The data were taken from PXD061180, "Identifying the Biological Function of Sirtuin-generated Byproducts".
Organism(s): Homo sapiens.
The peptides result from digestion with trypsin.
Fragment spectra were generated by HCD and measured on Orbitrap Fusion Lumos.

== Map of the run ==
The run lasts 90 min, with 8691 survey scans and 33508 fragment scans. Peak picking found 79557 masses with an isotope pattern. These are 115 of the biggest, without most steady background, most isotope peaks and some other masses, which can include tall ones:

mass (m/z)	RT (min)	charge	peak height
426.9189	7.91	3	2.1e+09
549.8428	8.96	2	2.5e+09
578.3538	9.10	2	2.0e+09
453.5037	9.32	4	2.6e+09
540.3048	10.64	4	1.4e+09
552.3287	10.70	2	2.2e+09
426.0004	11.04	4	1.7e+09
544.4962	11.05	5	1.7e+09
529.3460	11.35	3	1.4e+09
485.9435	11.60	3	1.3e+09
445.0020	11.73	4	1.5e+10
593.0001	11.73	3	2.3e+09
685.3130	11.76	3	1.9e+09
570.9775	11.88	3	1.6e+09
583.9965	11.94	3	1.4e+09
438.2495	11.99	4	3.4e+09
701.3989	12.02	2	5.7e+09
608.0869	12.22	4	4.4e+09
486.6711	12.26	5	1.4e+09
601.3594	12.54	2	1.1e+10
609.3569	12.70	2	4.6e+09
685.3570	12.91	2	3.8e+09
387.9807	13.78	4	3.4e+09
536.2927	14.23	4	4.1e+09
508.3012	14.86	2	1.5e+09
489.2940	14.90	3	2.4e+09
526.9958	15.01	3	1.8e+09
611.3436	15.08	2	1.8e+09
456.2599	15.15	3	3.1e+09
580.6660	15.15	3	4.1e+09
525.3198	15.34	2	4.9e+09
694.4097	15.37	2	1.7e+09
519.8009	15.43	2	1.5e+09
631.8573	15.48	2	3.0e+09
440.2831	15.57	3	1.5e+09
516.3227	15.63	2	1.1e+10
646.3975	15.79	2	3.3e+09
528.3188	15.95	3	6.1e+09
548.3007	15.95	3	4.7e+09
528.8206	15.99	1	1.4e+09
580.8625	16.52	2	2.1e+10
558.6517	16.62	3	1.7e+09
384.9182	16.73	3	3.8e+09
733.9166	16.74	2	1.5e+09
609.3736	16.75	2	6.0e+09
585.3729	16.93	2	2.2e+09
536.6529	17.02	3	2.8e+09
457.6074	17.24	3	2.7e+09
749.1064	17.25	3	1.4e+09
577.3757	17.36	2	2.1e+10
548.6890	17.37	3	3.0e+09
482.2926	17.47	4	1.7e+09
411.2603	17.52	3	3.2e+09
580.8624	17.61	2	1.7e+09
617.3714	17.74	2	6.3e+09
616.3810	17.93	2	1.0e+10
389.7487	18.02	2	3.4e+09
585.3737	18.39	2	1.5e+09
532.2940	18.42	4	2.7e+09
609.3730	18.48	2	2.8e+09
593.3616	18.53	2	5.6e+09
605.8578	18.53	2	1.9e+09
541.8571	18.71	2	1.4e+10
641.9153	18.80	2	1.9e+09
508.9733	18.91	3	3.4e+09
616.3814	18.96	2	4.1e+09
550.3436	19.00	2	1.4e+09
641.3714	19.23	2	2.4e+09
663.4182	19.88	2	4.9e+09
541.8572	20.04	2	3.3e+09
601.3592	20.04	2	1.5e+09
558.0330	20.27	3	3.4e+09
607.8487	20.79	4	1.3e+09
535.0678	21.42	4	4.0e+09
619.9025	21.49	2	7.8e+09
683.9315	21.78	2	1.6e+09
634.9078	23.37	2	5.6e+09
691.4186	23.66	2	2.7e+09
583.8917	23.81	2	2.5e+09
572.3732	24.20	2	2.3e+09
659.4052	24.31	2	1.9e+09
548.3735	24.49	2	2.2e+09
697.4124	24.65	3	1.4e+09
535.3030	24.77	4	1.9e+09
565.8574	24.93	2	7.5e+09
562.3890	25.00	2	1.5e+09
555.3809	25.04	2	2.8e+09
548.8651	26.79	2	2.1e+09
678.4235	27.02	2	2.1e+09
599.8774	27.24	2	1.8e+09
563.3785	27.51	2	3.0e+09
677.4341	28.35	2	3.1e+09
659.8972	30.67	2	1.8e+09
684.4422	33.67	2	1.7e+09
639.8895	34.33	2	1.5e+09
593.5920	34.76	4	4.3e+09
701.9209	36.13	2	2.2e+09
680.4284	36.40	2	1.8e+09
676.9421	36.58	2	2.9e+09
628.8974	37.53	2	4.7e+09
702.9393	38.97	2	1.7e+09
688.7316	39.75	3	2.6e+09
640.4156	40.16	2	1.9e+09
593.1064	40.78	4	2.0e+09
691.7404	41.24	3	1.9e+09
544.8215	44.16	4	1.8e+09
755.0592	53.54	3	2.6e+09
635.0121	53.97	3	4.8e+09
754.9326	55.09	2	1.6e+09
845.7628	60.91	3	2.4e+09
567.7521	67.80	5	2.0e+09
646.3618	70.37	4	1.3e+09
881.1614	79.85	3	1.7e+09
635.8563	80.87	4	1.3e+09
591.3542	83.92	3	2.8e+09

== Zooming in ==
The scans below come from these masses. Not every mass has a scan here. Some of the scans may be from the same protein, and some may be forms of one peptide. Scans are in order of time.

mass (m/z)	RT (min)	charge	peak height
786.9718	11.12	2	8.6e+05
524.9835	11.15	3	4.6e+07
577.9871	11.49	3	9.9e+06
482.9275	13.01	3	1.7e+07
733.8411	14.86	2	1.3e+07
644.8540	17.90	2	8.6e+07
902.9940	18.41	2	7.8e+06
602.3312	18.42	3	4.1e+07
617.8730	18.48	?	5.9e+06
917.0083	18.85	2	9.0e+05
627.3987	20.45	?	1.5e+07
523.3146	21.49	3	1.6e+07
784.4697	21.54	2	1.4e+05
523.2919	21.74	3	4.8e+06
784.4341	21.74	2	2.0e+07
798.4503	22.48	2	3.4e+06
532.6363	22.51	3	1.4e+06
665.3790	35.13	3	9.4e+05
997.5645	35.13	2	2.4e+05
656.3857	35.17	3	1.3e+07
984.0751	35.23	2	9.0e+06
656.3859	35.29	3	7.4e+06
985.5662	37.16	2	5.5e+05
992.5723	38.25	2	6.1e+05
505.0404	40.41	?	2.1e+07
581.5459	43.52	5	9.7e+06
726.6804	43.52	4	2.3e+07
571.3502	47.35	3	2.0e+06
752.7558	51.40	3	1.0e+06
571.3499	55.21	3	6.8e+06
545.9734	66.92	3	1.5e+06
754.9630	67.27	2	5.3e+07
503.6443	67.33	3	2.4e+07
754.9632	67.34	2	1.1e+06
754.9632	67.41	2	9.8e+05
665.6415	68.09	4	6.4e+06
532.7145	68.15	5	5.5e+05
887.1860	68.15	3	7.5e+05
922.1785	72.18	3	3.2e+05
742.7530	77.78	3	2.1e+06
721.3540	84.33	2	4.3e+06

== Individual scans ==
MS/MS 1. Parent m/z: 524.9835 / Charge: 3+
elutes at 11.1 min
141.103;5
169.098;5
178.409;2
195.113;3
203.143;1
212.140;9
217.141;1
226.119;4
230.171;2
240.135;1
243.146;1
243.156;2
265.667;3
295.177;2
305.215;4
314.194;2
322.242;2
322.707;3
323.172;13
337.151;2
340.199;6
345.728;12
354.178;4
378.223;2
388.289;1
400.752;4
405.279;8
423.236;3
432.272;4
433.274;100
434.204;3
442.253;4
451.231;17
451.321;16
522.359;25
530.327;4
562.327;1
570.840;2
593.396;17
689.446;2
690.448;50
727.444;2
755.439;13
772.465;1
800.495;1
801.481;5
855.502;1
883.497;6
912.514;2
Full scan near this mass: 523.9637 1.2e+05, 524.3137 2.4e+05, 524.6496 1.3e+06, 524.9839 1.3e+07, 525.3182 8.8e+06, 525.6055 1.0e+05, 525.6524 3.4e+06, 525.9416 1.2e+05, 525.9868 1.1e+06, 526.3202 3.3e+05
Putative peptide: (+304.21)-QPPQQPAAK(+304.21)
Estimated confidence: 99%
From: Coiled-coil domain-containing protein 86 (CCDC86, Q9H6F5)
Ion assignments:
451.321 → y(1)
522.359 → y(2)
593.396 → y(3)
690.448 → y(4)
345.728 → y(4) 2+
570.840 → y(8) 2+
433.274 → b(1)
530.327 → b(2)
755.439 → b(4)
883.497 → b(5)
801.481 → y(5)-NH3
562.327 → y(8)-NH3 2+
405.279 → a(1)
727.444 → a(4)
855.502 → a(5)
141.103 → internal PA-CO
169.098 → internal PA
195.113 → internal PP
226.119 → internal PQ
240.135 → internal PAA
323.172 → internal PPQ
354.178 → internal PQQ
451.231 → internal PPQQ
305.215 → tag ion

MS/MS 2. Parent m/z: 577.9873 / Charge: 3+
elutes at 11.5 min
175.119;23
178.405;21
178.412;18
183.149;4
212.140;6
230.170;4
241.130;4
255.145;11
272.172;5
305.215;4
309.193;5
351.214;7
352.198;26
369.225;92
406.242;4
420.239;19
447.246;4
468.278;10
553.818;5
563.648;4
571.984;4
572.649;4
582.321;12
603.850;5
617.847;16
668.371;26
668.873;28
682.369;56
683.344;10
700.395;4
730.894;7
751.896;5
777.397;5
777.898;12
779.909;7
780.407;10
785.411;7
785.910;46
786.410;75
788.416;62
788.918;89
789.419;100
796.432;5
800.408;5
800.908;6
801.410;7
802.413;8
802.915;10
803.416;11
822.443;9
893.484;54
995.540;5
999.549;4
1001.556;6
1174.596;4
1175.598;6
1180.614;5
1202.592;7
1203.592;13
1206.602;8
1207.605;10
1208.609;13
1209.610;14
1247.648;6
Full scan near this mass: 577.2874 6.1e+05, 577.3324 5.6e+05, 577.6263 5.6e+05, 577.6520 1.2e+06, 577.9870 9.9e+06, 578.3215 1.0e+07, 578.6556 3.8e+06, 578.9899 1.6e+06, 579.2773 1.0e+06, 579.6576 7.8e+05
Putative peptide: (+304.21)-YNTRPLGQEPPR
Estimated confidence: 99%
From: Latent-transforming growth factor beta-binding protein 4 (LTBP4, Q8N2S1)
Ion assignments:
175.119 → y(1)
272.172 → y(2)
369.225 → y(3)
683.344 → y(6)
796.432 → y(7)
893.484 → y(8)
447.246 → y(8) 2+
468.278 → b(1)
582.321 → b(2)
420.239 → b(4) 2+
553.818 → b(7) 2+
617.847 → b(8) 2+
682.369 → b(9) 2+
730.894 → b(10) 2+
255.145 → y(2)-NH3
351.214 → y(3)-H2O
352.198 → y(3)-NH3
1247.648 → y(11)-NH3
822.443 → b(4)-NH3
571.984 → prec-H2O 3+
305.215 → tag ion

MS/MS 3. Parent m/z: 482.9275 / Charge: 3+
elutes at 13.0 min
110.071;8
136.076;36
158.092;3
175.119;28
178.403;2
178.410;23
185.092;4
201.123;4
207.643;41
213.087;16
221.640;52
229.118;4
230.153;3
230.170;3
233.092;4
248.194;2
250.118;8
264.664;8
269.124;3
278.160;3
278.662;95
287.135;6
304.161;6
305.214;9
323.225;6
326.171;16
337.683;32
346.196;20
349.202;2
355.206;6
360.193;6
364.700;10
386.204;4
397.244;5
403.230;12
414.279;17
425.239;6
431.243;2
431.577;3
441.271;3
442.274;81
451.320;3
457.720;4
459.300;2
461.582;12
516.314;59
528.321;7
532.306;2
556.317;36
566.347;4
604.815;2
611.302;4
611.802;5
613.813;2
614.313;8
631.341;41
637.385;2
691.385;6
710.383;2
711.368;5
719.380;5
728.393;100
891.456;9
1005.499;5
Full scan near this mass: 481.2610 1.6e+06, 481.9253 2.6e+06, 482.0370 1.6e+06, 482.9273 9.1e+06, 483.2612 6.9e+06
Putative peptide: (+304.21)-HNYPDLVER
Estimated confidence: 99%
From: Opioid growth factor receptor (OGFR, Q9NZT2)
Ion assignments:
175.119 → y(1)
304.161 → y(2)
403.230 → y(3)
516.314 → y(4)
631.341 → y(5)
728.393 → y(6)
364.700 → y(6) 2+
891.456 → y(7)
1005.499 → y(8)
442.274 → b(1)
221.640 → b(1) 2+
556.317 → b(2)
278.662 → b(2) 2+
719.380 → b(3)
360.193 → b(3) 2+
158.092 → y(1)-NH3
287.135 → y(2)-NH3
386.204 → y(3)-NH3
614.313 → y(5)-NH3
710.383 → y(6)-H2O
711.368 → y(6)-NH3
457.720 → b(5)-NH3 2+
414.279 → a(1)
528.321 → a(2)
691.385 → a(3)
185.092 → internal PD-CO
201.123 → internal DL-CO
213.087 → internal PD
229.118 → internal DL
326.171 → internal PDL
425.239 → internal PDLV
110.071 → immonium H
136.076 → immonium Y
305.214 → tag ion

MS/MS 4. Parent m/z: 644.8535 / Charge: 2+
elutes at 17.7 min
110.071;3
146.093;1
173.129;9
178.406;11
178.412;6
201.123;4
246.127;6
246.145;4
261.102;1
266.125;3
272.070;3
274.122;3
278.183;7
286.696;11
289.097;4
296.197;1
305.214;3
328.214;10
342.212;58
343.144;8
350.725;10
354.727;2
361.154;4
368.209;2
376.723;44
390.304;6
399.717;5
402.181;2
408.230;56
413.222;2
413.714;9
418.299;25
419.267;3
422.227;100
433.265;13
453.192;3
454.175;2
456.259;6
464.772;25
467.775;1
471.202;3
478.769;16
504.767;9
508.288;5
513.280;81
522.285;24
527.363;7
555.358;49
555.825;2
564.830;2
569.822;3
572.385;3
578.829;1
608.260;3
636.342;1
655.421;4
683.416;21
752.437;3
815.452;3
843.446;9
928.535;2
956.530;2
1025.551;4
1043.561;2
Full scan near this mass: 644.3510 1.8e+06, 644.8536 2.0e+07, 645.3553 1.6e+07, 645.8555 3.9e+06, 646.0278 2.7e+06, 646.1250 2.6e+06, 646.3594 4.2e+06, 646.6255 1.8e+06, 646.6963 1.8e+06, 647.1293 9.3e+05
Putative peptide: (+304.21)-IHQC(+57.02)ISIN
Estimated confidence: 99%
From: Eukaryotic translation initiation factor 3 subunit E (EIF3E, P60228)
Ion assignments:
246.145 → y(2)
418.299 → b(1)
555.358 → b(2)
683.416 → b(3)
843.446 → b(4)
422.227 → b(4) 2+
956.530 → b(5)
478.769 → b(5) 2+
1043.561 → b(6)
522.285 → b(6) 2+
578.829 → b(7) 2+
413.222 → b(4)-H2O 2+
413.714 → b(4)-NH3 2+
1025.551 → b(6)-H2O
513.280 → b(6)-H2O 2+
569.822 → b(7)-H2O 2+
390.304 → a(1)
527.363 → a(2)
655.421 → a(3)
815.452 → a(4)
928.535 → a(5)
636.342 → prec-NH3 2+
173.129 → internal IS-CO
201.123 → internal IS
246.127 → internal C(+57.02)I-CO
261.102 → internal QC(+57.02)-CO
266.125 → internal HQ
274.122 → internal C(+57.02)I
289.097 → internal QC(+57.02)
343.144 → internal C(+57.02)IS-H2O
361.154 → internal C(+57.02)IS
402.181 → internal QC(+57.02)I
110.071 → immonium H
305.214 → tag ion

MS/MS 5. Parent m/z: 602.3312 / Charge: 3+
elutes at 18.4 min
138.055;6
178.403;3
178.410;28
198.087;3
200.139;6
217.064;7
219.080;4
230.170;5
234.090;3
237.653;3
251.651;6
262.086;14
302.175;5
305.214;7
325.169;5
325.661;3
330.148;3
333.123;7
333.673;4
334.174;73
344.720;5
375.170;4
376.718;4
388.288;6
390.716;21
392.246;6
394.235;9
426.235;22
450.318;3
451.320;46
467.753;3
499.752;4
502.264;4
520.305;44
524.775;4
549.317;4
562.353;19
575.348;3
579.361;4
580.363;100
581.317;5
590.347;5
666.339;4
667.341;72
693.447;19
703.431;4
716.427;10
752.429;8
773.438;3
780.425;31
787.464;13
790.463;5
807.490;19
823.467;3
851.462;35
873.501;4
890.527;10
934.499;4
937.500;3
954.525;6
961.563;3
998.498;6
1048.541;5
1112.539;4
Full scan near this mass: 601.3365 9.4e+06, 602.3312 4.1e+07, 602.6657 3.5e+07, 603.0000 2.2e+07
Putative peptide: (+304.21)-SQM(+15.99)LAM(+15.99)NIEK(+304.21)
Estimated confidence: 99%
From: Eukaryotic translation initiation factor 3 subunit E (EIF3E, P60228)
Ion assignments:
451.320 → y(1)
580.363 → y(2)
693.447 → y(3)
807.490 → y(4)
954.525 → y(5)
392.246 → b(1)
520.305 → b(2)
667.341 → b(3)
780.425 → b(4)
851.462 → b(5)
998.498 → b(6)
1112.539 → b(7)
562.353 → y(2)-H2O
790.463 → y(4)-NH3
890.527 → y(5)-CH4SO
937.500 → y(5)-NH3
961.563 → y(6)-CH4SO
716.427 → b(4)-CH4SO
787.464 → b(5)-CH4SO
934.499 → b(6)-CH4SO
1048.541 → b(7)-CH4SO
752.429 → a(4)
823.467 → a(5)
219.080 → internal AM(+15.99)
234.090 → internal M(+15.99)N-CO
262.086 → internal M(+15.99)N
333.123 → internal AM(+15.99)N
375.170 → internal M(+15.99)NI
305.214 → tag ion

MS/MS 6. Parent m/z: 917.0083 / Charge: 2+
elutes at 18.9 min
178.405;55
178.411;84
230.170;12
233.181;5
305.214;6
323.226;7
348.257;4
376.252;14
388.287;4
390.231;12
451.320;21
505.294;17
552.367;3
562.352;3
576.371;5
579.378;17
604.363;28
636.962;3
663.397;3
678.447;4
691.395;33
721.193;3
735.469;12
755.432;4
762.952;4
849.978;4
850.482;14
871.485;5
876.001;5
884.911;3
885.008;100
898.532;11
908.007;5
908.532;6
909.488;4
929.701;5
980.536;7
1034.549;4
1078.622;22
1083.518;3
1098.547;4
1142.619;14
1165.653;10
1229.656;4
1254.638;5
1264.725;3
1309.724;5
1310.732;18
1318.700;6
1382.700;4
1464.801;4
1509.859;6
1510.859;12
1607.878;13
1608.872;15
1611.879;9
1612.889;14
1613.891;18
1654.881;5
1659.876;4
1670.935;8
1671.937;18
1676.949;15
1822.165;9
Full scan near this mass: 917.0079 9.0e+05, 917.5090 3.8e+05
Putative peptide: (+304.21)-AEVSPM(+15.99)YGVQK(+304.21)
Estimated confidence: 99%
From: Growth hormone-inducible transmembrane protein (GHITM, Q9H3K2)
Ion assignments:
451.320 → y(1)
579.378 → y(2)
678.447 → y(3)
735.469 → y(4)
898.532 → y(5)
1142.619 → y(7)
1229.656 → y(8)
376.252 → b(1)
505.294 → b(2)
604.363 → b(3)
691.395 → b(4)
1098.547 → b(7)
1254.638 → b(9)
1382.700 → b(10)
562.352 → y(2)-NH3
1078.622 → y(7)-CH4SO
1165.653 → y(8)-CH4SO
1264.725 → y(9)-CH4SO
871.485 → b(6)-CH4SO
1034.549 → b(7)-CH4SO
1318.700 → b(10)-CH4SO
348.257 → a(1)
576.371 → a(3)
663.397 → a(4)
885.008 → prec-CH4SO 2+
908.007 → prec-H2O 2+
305.214 → tag ion

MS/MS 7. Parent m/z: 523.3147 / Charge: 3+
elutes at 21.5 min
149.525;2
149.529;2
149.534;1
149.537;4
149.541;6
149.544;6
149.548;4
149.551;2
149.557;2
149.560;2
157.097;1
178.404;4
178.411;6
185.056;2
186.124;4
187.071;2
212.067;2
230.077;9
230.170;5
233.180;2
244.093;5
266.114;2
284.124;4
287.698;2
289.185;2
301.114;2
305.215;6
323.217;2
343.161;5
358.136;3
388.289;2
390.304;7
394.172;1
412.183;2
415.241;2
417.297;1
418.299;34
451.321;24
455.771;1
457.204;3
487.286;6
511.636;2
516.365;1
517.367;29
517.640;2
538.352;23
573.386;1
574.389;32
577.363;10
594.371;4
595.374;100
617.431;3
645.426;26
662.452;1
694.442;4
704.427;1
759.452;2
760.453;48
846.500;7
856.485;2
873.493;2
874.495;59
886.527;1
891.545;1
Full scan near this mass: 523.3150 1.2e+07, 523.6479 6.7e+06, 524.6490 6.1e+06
Putative peptide: (+304.21)-IVGADNVGSK(+304.21)
Estimated confidence: 99%
From: Large ribosomal subunit protein uL10 (RPLP0, P05388) (or a close relative)
Ion assignments:
451.321 → y(1)
538.352 → y(2)
595.374 → y(3)
694.442 → y(4)
418.299 → b(1)
517.367 → b(2)
574.389 → b(3)
645.426 → b(4)
760.453 → b(5)
874.495 → b(6)
577.363 → y(3)-H2O
289.185 → y(3)-H2O 2+
856.485 → b(6)-H2O
390.304 → a(1)
617.431 → a(4)
846.500 → a(6)
517.640 → prec-NH3 3+
157.097 → internal VG
187.071 → internal AD
230.077 → internal DN
244.093 → internal GAD
301.114 → internal ADN
343.161 → internal VGAD
358.136 → internal GADN
305.215 → tag ion

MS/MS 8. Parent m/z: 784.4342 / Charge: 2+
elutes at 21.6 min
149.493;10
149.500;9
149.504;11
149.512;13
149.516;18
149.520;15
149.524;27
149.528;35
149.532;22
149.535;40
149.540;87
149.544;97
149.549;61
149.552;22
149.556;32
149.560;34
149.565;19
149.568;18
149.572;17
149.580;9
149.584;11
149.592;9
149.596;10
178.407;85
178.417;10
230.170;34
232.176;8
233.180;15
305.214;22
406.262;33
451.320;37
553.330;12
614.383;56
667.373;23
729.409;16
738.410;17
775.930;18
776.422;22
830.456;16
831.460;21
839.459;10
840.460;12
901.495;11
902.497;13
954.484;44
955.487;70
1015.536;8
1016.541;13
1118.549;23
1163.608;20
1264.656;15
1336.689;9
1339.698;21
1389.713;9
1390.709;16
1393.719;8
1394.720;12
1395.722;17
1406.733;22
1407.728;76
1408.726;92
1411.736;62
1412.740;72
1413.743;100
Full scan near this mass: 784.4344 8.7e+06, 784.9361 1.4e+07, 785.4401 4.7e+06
Putative peptide: (+304.21)-TFNATDYK(+304.21)
Estimated confidence: 90%
Ion assignments:
451.320 → y(1)
614.383 → y(2)
729.409 → y(3)
830.456 → y(4)
901.495 → y(5)
1015.536 → y(6)
406.262 → b(1)
553.330 → b(2)
667.373 → b(3)
738.410 → b(4)
839.459 → b(5)
954.484 → b(6)
305.214 → tag ion

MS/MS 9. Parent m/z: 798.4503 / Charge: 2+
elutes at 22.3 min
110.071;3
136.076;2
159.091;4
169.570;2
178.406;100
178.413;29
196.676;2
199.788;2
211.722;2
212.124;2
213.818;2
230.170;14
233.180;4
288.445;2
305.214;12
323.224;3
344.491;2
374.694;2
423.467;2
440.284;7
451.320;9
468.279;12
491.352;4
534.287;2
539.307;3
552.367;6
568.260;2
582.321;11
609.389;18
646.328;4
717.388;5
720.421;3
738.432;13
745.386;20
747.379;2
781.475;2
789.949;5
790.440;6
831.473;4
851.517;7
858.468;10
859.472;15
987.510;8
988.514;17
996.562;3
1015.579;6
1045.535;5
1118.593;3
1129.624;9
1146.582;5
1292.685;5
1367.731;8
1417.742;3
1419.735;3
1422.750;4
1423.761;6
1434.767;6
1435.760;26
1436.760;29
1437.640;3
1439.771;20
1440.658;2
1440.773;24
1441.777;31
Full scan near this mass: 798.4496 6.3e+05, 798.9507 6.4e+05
Putative peptide: (+304.21)-YNYIEGTK(+304.21)
Estimated confidence: 99%
From: Cytosolic non-specific dipeptidase (CNDP2, Q96KP4)
Ion assignments:
451.320 → y(1)
552.367 → y(2)
609.389 → y(3)
738.432 → y(4)
851.517 → y(5)
468.279 → b(1)
582.321 → b(2)
745.386 → b(3)
858.468 → b(4)
987.510 → b(5)
720.421 → y(4)-H2O
996.562 → y(6)-H2O
440.284 → a(1)
717.388 → a(3)
136.076 → immonium Y
305.214 → tag ion

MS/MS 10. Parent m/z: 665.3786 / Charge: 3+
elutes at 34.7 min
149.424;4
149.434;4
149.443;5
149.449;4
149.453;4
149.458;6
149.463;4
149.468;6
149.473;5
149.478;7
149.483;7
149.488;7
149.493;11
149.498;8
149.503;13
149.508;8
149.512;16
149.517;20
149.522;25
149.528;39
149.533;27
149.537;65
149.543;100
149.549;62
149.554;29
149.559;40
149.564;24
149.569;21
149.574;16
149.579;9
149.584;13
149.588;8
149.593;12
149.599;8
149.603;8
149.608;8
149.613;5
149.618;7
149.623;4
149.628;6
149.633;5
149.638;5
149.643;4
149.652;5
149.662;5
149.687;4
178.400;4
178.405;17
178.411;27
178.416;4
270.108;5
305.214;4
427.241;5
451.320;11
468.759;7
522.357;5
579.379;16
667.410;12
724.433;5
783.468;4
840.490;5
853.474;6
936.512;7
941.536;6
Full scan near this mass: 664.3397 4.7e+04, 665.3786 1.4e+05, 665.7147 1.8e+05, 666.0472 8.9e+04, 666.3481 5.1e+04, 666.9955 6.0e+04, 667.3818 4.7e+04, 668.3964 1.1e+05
Putative peptide: (+304.21)-PPPAGETVTGGFGAK(+304.21)
Estimated confidence: 90%
From: Coiled-coil domain-containing protein 86 (CCDC86, Q9H6F5)
Ion assignments:
451.320 → y(1)
522.357 → y(2)
579.379 → y(3)
783.468 → y(5)
840.490 → y(6)
941.536 → y(7)
667.410 → b(4)
724.433 → b(5)
853.474 → b(6)
936.512 → b(7)-H2O
305.214 → tag ion

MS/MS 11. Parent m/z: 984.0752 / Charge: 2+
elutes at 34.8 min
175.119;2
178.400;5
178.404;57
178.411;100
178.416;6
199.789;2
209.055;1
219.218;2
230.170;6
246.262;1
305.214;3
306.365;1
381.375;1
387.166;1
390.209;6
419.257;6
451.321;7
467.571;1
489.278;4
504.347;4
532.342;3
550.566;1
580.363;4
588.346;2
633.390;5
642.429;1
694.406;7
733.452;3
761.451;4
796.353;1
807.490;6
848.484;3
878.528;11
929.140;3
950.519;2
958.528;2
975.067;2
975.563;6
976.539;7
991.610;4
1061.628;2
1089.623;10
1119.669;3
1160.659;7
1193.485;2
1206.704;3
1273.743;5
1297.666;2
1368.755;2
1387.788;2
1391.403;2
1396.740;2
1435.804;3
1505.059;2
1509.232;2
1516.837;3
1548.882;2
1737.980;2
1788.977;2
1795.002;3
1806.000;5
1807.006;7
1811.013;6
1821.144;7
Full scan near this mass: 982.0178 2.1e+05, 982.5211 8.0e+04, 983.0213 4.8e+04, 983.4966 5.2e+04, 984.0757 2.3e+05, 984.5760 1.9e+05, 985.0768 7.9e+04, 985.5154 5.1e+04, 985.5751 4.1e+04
Putative peptide: (+304.21)-NLTQSQIALNEK(+304.21)
Estimated confidence: 99%
From: Eukaryotic translation initiation factor 3 subunit F (EIF3F, O00303)
Ion assignments:
451.321 → y(1)
580.363 → y(2)
694.406 → y(3)
807.490 → y(4)
878.528 → y(5)
991.610 → y(6)
1119.669 → y(7)
1206.704 → y(8)
1435.804 → y(10)
1548.882 → y(11)
419.257 → b(1)
532.342 → b(2)
633.390 → b(3)
761.451 → b(4)
848.484 → b(5)
976.539 → b(6)
1089.623 → b(7)
1160.659 → b(8)
1273.743 → b(9)
1387.788 → b(10)
1516.837 → b(11)
958.528 → b(6)-H2O
504.347 → a(2)
733.452 → a(4)
1061.628 → a(7)
975.067 → prec-H2O 2+
975.563 → prec-NH3 2+
305.214 → tag ion

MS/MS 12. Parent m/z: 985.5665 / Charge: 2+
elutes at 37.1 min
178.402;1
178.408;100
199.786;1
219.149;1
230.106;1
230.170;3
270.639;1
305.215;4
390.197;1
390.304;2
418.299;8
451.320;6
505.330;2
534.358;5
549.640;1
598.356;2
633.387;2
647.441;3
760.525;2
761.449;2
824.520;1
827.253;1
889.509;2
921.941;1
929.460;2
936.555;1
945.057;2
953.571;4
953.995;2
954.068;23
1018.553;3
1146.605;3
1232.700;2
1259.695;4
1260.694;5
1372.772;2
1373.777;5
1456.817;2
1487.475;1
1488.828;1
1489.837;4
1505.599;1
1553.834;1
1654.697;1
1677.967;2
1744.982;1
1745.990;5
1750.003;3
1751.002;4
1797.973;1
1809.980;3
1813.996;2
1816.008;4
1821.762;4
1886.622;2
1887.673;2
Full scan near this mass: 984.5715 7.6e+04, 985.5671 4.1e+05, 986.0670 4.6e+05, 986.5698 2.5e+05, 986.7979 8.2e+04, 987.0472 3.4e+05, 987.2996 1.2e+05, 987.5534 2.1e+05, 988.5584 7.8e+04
Putative peptide: (+304.21)-ISQQQEQLLM(+15.99)K(+304.21)
Estimated confidence: 90%
From: Calmodulin-regulated spectrin-associated protein 1 (CAMSAP1, Q5T5Y3)
Ion assignments:
451.320 → y(1)
598.356 → y(2)
824.520 → y(4)
418.299 → b(1)
505.330 → b(2)
633.387 → b(3)
761.449 → b(4)
889.509 → b(5)
1018.553 → b(6)
1146.605 → b(7)
1259.695 → b(8)
1372.772 → b(9)
534.358 → y(2)-CH4SO
647.441 → y(3)-CH4SO
760.525 → y(4)-CH4SO
1488.828 → y(10)-CH4SO
390.304 → a(1)
953.571 → prec-CH4SO 2+
305.215 → tag ion
1260.694 → b(8) 13C

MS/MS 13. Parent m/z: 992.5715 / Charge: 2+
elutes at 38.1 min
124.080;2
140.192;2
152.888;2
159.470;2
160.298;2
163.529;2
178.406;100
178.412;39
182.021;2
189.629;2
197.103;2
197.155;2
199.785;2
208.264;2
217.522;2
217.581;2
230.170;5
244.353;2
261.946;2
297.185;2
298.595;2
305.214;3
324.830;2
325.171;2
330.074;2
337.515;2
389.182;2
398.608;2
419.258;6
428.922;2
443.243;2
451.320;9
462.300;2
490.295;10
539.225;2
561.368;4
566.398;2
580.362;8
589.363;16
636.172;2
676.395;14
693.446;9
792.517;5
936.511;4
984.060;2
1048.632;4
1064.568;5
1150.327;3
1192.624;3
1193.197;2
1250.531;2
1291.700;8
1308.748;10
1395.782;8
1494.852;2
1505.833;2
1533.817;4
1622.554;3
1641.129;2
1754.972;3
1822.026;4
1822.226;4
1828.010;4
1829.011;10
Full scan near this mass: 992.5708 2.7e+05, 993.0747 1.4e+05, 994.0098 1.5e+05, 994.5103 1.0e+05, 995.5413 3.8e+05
Putative peptide: (+304.21)-NAVSPYQQVIEK(+304.21)
Estimated confidence: 99%
From: Eukaryotic translation initiation factor 3 subunit E (EIF3E, P60228)
Ion assignments:
451.320 → y(1)
580.362 → y(2)
693.446 → y(3)
792.517 → y(4)
1048.632 → y(6)
1308.748 → y(8)
1395.782 → y(9)
1494.852 → y(10)
419.258 → b(1)
490.295 → b(2)
589.363 → b(3)
676.395 → b(4)
936.511 → b(6)
1064.568 → b(7)
1192.624 → b(8)
1291.700 → b(9)
1533.817 → b(11)
462.300 → a(2)
561.368 → a(3)
1505.833 → a(11)
984.060 → prec-NH3 2+
389.182 → internal PYQ
305.214 → tag ion

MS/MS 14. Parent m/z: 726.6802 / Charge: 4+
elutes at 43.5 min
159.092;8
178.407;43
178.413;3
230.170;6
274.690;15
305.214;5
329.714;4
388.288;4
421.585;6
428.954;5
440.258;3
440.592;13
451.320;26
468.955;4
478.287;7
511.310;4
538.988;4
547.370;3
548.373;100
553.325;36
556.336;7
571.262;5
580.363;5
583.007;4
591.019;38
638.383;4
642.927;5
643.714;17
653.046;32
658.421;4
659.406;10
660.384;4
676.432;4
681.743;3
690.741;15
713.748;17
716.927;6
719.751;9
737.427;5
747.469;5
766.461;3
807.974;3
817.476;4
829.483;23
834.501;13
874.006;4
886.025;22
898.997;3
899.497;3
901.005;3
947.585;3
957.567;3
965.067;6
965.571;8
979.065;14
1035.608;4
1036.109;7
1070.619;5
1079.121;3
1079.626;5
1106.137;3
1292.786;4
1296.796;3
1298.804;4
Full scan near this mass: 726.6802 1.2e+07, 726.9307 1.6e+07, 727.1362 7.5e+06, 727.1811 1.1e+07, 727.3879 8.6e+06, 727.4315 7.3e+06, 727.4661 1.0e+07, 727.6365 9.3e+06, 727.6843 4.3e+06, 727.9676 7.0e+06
Putative peptide: (+304.21)-K(+304.21)K(+304.21)DEEDLWISAQPK(+304.21)
Estimated confidence: 99%
From: Uncharacterized protein KIAA0040 (KIAA0040, Q15053)
Ion assignments:
451.320 → y(1)
548.373 → y(2)
274.690 → y(2) 2+
676.432 → y(3)
747.469 → y(4)
834.501 → y(5)
947.585 → y(6)
642.927 → b(3) 2+
428.954 → b(3) 3+
829.483 → b(6) 2+
553.325 → b(6) 3+
886.025 → b(7) 2+
591.019 → b(7) 3+
979.065 → b(8) 2+
653.046 → b(8) 3+
1035.608 → b(9) 2+
690.741 → b(9) 3+
1079.121 → b(10) 2+
719.751 → b(10) 3+
658.421 → y(3)-H2O
659.406 → y(3)-NH3
817.476 → y(5)-NH3
1070.619 → b(10)-NH3 2+
1106.137 → b(11)-NH3 2+
159.092 → immonium W
305.214 → tag ion
1036.109 → b(9) 2+ 13C
1079.626 → b(10) 2+ 13C

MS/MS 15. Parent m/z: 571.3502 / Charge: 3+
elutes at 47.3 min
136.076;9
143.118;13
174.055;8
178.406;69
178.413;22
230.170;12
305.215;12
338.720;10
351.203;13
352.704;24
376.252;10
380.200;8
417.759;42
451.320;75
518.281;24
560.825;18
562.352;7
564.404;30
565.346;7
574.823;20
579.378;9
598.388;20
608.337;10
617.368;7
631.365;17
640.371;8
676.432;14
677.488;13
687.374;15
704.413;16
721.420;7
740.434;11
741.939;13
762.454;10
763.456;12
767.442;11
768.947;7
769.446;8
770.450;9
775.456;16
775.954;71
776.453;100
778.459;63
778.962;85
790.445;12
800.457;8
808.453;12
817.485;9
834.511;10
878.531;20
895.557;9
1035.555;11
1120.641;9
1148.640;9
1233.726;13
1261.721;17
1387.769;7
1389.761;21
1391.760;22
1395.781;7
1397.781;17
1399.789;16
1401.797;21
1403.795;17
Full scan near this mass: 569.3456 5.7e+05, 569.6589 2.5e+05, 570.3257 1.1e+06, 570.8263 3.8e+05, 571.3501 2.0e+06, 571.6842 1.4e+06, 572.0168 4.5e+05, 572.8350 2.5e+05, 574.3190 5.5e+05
Putative peptide: (+304.21)-RNEIW(+31.99)LLK(+304.21)
Estimated confidence: 90%
From: Heme-binding protein 1 (HEBP1, Q9NRV9)
Ion assignments:
451.320 → y(1)
564.404 → y(2)
677.488 → y(3)
895.557 → y(4)
352.704 → b(3) 2+
817.485 → b(4)
1035.555 → b(5)
518.281 → b(5) 2+
1148.640 → b(6)
574.823 → b(6) 2+
1261.721 → b(7)
631.365 → b(7) 2+
878.531 → y(4)-NH3
1233.726 → y(7)-H2O
617.368 → y(7)-H2O 2+
687.374 → b(3)-NH3
800.457 → b(4)-NH3
1120.641 → a(6)
565.346 → prec-H2O 3+
305.215 → tag ion

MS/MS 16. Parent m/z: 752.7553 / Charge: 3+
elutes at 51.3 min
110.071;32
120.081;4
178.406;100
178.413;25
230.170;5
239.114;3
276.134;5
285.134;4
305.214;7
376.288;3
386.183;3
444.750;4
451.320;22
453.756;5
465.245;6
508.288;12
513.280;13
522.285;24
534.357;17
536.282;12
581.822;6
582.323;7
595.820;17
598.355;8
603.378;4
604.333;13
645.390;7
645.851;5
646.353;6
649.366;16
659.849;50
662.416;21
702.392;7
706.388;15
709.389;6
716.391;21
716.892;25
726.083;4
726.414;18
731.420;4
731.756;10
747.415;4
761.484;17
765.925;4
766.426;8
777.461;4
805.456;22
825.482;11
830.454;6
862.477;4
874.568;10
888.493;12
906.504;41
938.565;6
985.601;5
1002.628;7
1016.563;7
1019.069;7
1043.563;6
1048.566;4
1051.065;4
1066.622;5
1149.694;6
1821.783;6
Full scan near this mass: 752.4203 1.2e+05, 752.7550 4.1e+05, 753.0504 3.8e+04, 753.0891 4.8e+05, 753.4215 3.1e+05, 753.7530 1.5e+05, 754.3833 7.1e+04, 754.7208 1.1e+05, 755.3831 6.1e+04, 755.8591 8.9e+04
Putative peptide: (+304.21)-C(+57.02)AIGVTHFQLVQM(+15.99)K(+304.21)
Estimated confidence: 99%
From: Golgi apparatus protein 1 (GLG1, Q92896)
Ion assignments:
451.320 → y(1)
598.355 → y(2)
726.414 → y(3)
825.482 → y(4)
938.565 → y(5)
1066.622 → y(6)
465.245 → b(1)
536.282 → b(2)
649.366 → b(3)
706.388 → b(4)
805.456 → b(5)
906.504 → b(6)
1043.563 → b(7)
522.285 → b(7) 2+
595.820 → b(8) 2+
659.849 → b(9) 2+
716.391 → b(10) 2+
765.925 → b(11) 2+
534.357 → y(2)-CH4SO
662.416 → y(3)-CH4SO
709.389 → y(3)-NH3
761.484 → y(4)-CH4SO
874.568 → y(5)-CH4SO
1002.628 → y(6)-CH4SO
1149.694 → y(7)-CH4SO
888.493 → b(6)-H2O
513.280 → b(7)-H2O 2+
508.288 → a(2)
777.461 → a(5)
731.420 → prec-CH4SO 3+
239.114 → internal TH
276.134 → internal FQ
285.134 → internal HF
386.183 → internal THF
110.071 → immonium H
120.081 → immonium F
305.214 → tag ion
716.892 → b(10) 2+ 13C

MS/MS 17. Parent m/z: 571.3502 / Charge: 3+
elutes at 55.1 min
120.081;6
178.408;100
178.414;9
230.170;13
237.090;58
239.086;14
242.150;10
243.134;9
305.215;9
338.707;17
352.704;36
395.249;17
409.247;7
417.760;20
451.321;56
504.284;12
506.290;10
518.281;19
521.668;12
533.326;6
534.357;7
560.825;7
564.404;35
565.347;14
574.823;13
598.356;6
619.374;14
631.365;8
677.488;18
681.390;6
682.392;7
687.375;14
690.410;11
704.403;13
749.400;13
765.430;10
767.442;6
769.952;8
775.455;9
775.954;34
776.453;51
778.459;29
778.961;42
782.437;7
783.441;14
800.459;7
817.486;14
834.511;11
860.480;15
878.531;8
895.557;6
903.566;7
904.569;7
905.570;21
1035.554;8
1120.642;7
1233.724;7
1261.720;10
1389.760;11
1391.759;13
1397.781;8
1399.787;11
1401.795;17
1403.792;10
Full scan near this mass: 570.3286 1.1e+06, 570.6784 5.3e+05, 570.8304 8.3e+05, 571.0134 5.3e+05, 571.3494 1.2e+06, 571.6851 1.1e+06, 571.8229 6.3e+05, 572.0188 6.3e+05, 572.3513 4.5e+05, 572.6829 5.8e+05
Same precursor as scan 15, but 8 min later. Recurring here: scan 15's b(5) 2+, b(6) 2+, b(7), b(7) 2+, y(1), y(2), y(3) and y(4).
Putative peptide: (+304.21)-RNEIW(+31.99)LLK(+304.21)
Estimated confidence: 90%
From: Heme-binding protein 1 (HEBP1, Q9NRV9)
Ion assignments:
451.321 → y(1)
564.404 → y(2)
677.488 → y(3)
895.557 → y(4)
704.403 → b(3)
352.704 → b(3) 2+
817.486 → b(4)
409.247 → b(4) 2+
1035.554 → b(5)
518.281 → b(5) 2+
574.823 → b(6) 2+
1261.720 → b(7)
631.365 → b(7) 2+
878.531 → y(4)-NH3
1233.724 → y(7)-H2O
687.375 → b(3)-NH3
800.459 → b(4)-NH3
565.347 → prec-H2O 3+
305.215 → tag ion

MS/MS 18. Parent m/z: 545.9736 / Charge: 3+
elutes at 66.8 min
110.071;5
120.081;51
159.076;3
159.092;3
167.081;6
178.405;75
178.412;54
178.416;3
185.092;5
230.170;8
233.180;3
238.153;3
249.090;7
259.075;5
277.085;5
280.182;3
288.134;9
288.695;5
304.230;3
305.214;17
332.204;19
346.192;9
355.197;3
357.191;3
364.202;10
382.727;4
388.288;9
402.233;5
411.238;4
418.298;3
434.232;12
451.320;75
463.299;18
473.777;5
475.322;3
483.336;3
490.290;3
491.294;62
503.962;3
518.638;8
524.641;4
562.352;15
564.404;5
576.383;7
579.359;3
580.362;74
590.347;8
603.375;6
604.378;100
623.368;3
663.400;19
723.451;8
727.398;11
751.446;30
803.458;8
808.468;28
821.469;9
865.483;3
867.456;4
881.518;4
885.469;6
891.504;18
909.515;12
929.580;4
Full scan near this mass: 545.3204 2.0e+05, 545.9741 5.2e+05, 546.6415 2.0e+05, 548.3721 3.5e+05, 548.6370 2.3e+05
Putative peptide: (+304.21)-WLFGTM(+15.99)EK(+304.21)
Estimated confidence: 99%
From: Choline kinase alpha (CHKA, P35790)
Ion assignments:
451.320 → y(1)
580.362 → y(2)
727.398 → y(3)
364.202 → y(3) 2+
885.469 → y(5)
491.294 → b(1)
604.378 → b(2)
751.446 → b(3)
808.468 → b(4)
909.515 → b(5)
562.352 → y(2)-H2O
663.400 → y(3)-CH4SO
332.204 → y(3)-CH4SO 2+
355.197 → y(3)-H2O 2+
821.469 → y(5)-CH4SO
867.456 → y(5)-H2O
434.232 → y(5)-H2O 2+
891.504 → b(5)-H2O
463.299 → a(1)
576.383 → a(2)
723.451 → a(3)
881.518 → a(5)
524.641 → prec-CH4SO 3+
159.076 → internal GT
249.090 → internal TM(+15.99)
259.075 → internal M(+15.99)E-H2O
277.085 → internal M(+15.99)E
120.081 → immonium F
159.092 → immonium W
305.214 → tag ion

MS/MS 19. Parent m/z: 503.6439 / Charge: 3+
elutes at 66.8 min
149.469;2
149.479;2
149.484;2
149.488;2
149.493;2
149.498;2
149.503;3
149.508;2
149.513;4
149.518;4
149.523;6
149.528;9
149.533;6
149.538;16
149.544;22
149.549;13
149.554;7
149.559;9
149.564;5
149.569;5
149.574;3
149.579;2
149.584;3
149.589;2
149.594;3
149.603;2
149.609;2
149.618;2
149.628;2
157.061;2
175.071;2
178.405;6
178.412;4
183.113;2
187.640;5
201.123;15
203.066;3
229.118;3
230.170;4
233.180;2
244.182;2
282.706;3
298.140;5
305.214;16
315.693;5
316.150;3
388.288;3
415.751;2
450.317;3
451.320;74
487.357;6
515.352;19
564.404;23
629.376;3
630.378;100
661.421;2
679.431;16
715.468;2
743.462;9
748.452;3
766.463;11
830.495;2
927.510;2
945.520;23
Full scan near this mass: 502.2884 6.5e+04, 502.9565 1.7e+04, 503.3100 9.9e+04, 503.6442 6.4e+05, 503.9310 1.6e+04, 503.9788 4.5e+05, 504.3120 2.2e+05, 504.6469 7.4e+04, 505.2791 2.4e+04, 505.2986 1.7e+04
Putative peptide: (+304.21)-PIDLSDLK(+304.21)
Estimated confidence: 99%
From: Mapk-regulated corepressor-interacting protein 1 (MCRIP1, C9JLW8)
Ion assignments:
451.320 → y(1)
564.404 → y(2)
282.706 → y(2) 2+
679.431 → y(3)
766.463 → y(4)
515.352 → b(2)
630.378 → b(3)
743.462 → b(4)
830.495 → b(5)
945.520 → b(6)
661.421 → y(3)-H2O
748.452 → y(4)-H2O
927.510 → b(6)-H2O
487.357 → a(2)
715.468 → a(4)
175.071 → internal SD-CO
183.113 → internal LS-H2O
201.123 → internal LS
203.066 → internal SD
229.118 → internal ID
298.140 → internal DLS-H2O
316.150 → internal DLS
305.214 → tag ion

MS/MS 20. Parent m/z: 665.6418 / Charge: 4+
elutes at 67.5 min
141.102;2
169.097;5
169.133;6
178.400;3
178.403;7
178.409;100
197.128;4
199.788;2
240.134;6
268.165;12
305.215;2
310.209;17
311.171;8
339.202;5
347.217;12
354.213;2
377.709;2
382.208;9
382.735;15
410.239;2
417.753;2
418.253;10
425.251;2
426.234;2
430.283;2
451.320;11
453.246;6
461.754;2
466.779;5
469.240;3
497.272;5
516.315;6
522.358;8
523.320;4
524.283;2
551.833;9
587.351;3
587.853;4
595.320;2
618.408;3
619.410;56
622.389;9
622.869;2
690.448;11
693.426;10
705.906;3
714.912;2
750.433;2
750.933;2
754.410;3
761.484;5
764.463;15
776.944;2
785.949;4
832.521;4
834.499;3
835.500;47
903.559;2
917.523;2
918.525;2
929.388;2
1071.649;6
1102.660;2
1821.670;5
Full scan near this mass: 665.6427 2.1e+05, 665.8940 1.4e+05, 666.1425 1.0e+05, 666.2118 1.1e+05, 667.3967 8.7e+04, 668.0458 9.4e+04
Putative peptide: (+304.21)-AFVAAAPVAAATTAAPAAAAAPAK(+304.21)
Estimated confidence: 99%
From: Large ribosomal subunit protein uL10 (RPLP0, P05388)
Ion assignments:
451.320 → y(1)
522.358 → y(2)
619.410 → y(3)
310.209 → y(3) 2+
690.448 → y(4)
761.484 → y(5)
832.521 → y(6)
903.559 → y(7)
1071.649 → y(9)
523.320 → b(2)
622.389 → b(3)
693.426 → b(4)
764.463 → b(5)
835.500 → b(6)
1102.660 → b(9)
141.102 → internal AP-CO
169.097 → internal AP
169.133 → internal PV-CO
197.128 → internal PV
240.134 → internal AAP
268.165 → internal APV
311.171 → internal AAAP
339.202 → internal AAPV
382.208 → internal PAAAA
410.239 → internal PVAAA
453.246 → internal PAAAAA
305.215 → tag ion

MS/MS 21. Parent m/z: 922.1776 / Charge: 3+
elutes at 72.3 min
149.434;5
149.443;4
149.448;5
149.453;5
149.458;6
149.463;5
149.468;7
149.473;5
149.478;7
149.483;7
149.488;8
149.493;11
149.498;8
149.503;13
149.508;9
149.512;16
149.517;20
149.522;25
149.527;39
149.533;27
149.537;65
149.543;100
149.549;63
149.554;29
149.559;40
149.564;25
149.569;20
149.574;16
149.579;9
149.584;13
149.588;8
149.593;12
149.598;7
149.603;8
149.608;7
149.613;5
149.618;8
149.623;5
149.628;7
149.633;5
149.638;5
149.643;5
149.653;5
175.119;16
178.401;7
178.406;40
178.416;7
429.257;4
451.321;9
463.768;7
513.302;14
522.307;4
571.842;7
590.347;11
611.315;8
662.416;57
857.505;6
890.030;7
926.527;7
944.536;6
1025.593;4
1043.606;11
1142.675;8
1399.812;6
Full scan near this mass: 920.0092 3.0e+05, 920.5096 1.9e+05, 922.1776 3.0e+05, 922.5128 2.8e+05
Putative peptide: (+304.21)-PSTPGLSVVSGISATSEDIPNK(+304.21)
Estimated confidence: 90%
From: GTPase-activating protein and VPS9 domain-containing protein 1 (GAPVD1, Q14C86)
Ion assignments:
451.321 → y(1)
662.416 → y(3)
590.347 → b(3)
857.505 → b(6)
944.536 → b(7)
1043.606 → b(8)
1142.675 → b(9)
1399.812 → b(12)
926.527 → b(7)-H2O
1025.593 → b(8)-H2O

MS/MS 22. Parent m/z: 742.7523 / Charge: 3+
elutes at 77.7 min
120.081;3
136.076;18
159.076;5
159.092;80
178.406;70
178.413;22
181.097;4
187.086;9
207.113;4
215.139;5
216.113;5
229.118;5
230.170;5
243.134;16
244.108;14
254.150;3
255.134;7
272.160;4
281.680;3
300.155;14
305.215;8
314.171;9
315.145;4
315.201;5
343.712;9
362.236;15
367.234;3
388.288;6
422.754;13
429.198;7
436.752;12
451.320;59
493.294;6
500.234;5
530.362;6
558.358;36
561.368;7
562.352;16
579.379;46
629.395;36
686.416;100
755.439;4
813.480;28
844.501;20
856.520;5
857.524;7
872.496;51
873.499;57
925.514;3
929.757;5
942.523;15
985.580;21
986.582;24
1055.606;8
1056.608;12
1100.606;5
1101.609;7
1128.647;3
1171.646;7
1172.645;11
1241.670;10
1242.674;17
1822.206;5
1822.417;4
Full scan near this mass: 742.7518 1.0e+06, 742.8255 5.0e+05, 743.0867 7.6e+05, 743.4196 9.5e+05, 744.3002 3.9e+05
Putative peptide: (+304.21)-GPVAGWIN(+0.98)ALEAYQK(+304.21)
Estimated confidence: 99%
From: Cytosolic non-specific dipeptidase (CNDP2, Q96KP4)
Ion assignments:
451.320 → y(1)
579.379 → y(2)
813.480 → y(4)
942.523 → y(5)
1055.606 → y(6)
1241.670 → y(8)
362.236 → b(1)
558.358 → b(3)
629.395 → b(4)
686.416 → b(5)
872.496 → b(6)
985.580 → b(7)
1100.606 → b(8)
1171.646 → b(9)
561.368 → y(2)-H2O
562.352 → y(2)-NH3
281.680 → y(2)-NH3 2+
530.362 → a(3)
844.501 → a(6)
215.139 → internal LE-CO
216.113 → internal GW-CO
229.118 → internal IN(+0.98)
243.134 → internal LE
244.108 → internal GW
300.155 → internal IN(+0.98)A
314.171 → internal ALE
315.145 → internal AGW
429.198 → internal N(+0.98)ALE
136.076 → immonium Y
159.092 → immonium W
305.215 → tag ion
873.499 → b(6) 13C
986.582 → b(7) 13C

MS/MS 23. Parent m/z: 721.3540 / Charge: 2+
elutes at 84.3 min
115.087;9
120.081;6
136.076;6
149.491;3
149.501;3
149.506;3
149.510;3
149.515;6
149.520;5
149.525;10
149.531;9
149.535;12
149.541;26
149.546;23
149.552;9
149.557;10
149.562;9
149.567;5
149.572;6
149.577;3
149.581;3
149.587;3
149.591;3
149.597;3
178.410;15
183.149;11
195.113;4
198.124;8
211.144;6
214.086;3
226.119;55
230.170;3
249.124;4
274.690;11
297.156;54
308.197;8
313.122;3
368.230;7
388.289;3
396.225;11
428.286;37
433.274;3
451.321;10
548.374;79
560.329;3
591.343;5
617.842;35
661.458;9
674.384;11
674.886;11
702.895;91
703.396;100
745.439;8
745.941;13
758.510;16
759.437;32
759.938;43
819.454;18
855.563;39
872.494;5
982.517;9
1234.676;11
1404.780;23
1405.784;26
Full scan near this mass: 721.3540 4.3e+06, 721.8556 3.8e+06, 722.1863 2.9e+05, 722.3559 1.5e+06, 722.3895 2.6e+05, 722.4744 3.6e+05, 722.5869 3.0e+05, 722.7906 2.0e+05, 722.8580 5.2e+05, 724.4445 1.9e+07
Putative peptide: (+304.21)-QSALDYFM(+15.99)F
Estimated confidence: 40%
From: Opioid growth factor receptor (OGFR, Q9NZT2), if the peptide is right
Ion assignments:
313.122 → y(2)
433.274 → b(1)
591.343 → b(3)
819.454 → b(5)
982.517 → b(6)
249.124 → y(2)-CH4SO
120.081 → immonium F
136.076 → immonium Y

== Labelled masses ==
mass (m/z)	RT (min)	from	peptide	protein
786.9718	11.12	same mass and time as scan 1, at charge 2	(+304.21)-QPPQQPAAK(+304.21)	CCDC86
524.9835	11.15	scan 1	(+304.21)-QPPQQPAAK(+304.21)	CCDC86
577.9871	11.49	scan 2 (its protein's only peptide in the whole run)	(+304.21)-YNTRPLGQEPPR	LTBP4 (rests on one peptide)
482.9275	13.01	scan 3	(+304.21)-HNYPDLVER	OGFR
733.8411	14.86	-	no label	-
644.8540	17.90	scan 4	(+304.21)-IHQC(+57.02)ISIN	EIF3E
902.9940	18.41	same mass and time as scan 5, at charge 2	(+304.21)-SQM(+15.99)LAM(+15.99)NIEK(+304.21)	EIF3E
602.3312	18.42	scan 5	(+304.21)-SQM(+15.99)LAM(+15.99)NIEK(+304.21)	EIF3E
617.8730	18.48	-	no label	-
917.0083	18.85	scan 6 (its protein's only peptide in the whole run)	(+304.21)-AEVSPM(+15.99)YGVQK(+304.21)	GHITM (rests on one peptide)
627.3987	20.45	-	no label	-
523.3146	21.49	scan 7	(+304.21)-IVGADNVGSK(+304.21)	RPLP0 (or a close relative)
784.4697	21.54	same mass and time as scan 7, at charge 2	(+304.21)-IVGADNVGSK(+304.21)	RPLP0 (or a close relative)
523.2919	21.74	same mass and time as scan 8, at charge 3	(+304.21)-TFNATDYK(+304.21)	-
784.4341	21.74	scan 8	(+304.21)-TFNATDYK(+304.21)	-
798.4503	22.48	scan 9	(+304.21)-YNYIEGTK(+304.21)	CNDP2
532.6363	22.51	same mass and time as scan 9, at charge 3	(+304.21)-YNYIEGTK(+304.21)	CNDP2
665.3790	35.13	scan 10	(+304.21)-PPPAGETVTGGFGAK(+304.21)	CCDC86
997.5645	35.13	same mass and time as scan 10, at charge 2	(+304.21)-PPPAGETVTGGFGAK(+304.21)	CCDC86
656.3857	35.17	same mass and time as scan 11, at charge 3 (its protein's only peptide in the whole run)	(+304.21)-NLTQSQIALNEK(+304.21)	EIF3F (rests on one peptide)
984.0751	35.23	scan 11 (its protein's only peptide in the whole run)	(+304.21)-NLTQSQIALNEK(+304.21)	EIF3F (rests on one peptide)
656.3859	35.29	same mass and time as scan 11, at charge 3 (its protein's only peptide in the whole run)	(+304.21)-NLTQSQIALNEK(+304.21)	EIF3F (rests on one peptide)
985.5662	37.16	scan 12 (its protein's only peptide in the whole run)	(+304.21)-ISQQQEQLLM(+15.99)K(+304.21)	CAMSAP1 (rests on one peptide)
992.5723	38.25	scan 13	(+304.21)-NAVSPYQQVIEK(+304.21)	EIF3E
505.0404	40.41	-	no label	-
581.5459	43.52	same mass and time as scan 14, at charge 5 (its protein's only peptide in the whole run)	(+304.21)-K(+304.21)K(+304.21)DEEDLWISAQPK(+304.21)	KIAA0040 (rests on one peptide)
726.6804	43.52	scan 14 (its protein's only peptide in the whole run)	(+304.21)-K(+304.21)K(+304.21)DEEDLWISAQPK(+304.21)	KIAA0040 (rests on one peptide)
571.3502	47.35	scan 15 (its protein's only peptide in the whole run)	(+304.21)-RNEIW(+31.99)LLK(+304.21)	HEBP1 (rests on one peptide)
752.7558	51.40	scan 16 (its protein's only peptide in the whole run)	(+304.21)-C(+57.02)AIGVTHFQLVQM(+15.99)K(+304.21)	GLG1 (rests on one peptide)
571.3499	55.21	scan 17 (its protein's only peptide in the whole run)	(+304.21)-RNEIW(+31.99)LLK(+304.21)	HEBP1 (rests on one peptide)
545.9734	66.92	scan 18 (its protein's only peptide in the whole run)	(+304.21)-WLFGTM(+15.99)EK(+304.21)	CHKA (rests on one peptide)
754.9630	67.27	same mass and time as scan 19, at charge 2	(+304.21)-PIDLSDLK(+304.21)	MCRIP1
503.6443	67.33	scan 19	(+304.21)-PIDLSDLK(+304.21)	MCRIP1
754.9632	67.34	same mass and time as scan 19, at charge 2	(+304.21)-PIDLSDLK(+304.21)	MCRIP1
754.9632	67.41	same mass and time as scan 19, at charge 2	(+304.21)-PIDLSDLK(+304.21)	MCRIP1
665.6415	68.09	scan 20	(+304.21)-AFVAAAPVAAATTAAPAAAAAPAK(+304.21)	RPLP0
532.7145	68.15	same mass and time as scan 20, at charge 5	(+304.21)-AFVAAAPVAAATTAAPAAAAAPAK(+304.21)	RPLP0
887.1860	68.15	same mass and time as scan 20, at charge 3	(+304.21)-AFVAAAPVAAATTAAPAAAAAPAK(+304.21)	RPLP0
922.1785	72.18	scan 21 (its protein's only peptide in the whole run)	(+304.21)-PSTPGLSVVSGISATSEDIPNK(+304.21)	GAPVD1 (rests on one peptide)
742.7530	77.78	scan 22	(+304.21)-GPVAGWIN(+0.98)ALEAYQK(+304.21)	CNDP2
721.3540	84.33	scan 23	(+304.21)-QSALDYFM(+15.99)F (only a guess)	OGFR, if the peptide is right

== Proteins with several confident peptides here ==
- Scans 1 and 10: 2 peptides of Coiled-coil domain-containing protein 86 (CCDC86, Q9H6F5). These scans cover residues 198-212 and 351-359 of its 360 residues.
- Scans 4, 5 and 13: 3 peptides of Eukaryotic translation initiation factor 3 subunit E (EIF3E, P60228). These scans cover residues 347-354, 396-407 and 415-424 of its 445 residues.
- Scans 7 and 20: 2 peptides of Large ribosomal subunit protein uL10 (RPLP0, P05388). These scans cover residues 29-38 and 274-297 of its 317 residues. 1 of the peptides could also come from a close relative.
- Scans 9 and 22: 2 peptides of Cytosolic non-specific dipeptidase (CNDP2, Q96KP4). These scans cover residues 135-149 and 454-461 of its 475 residues.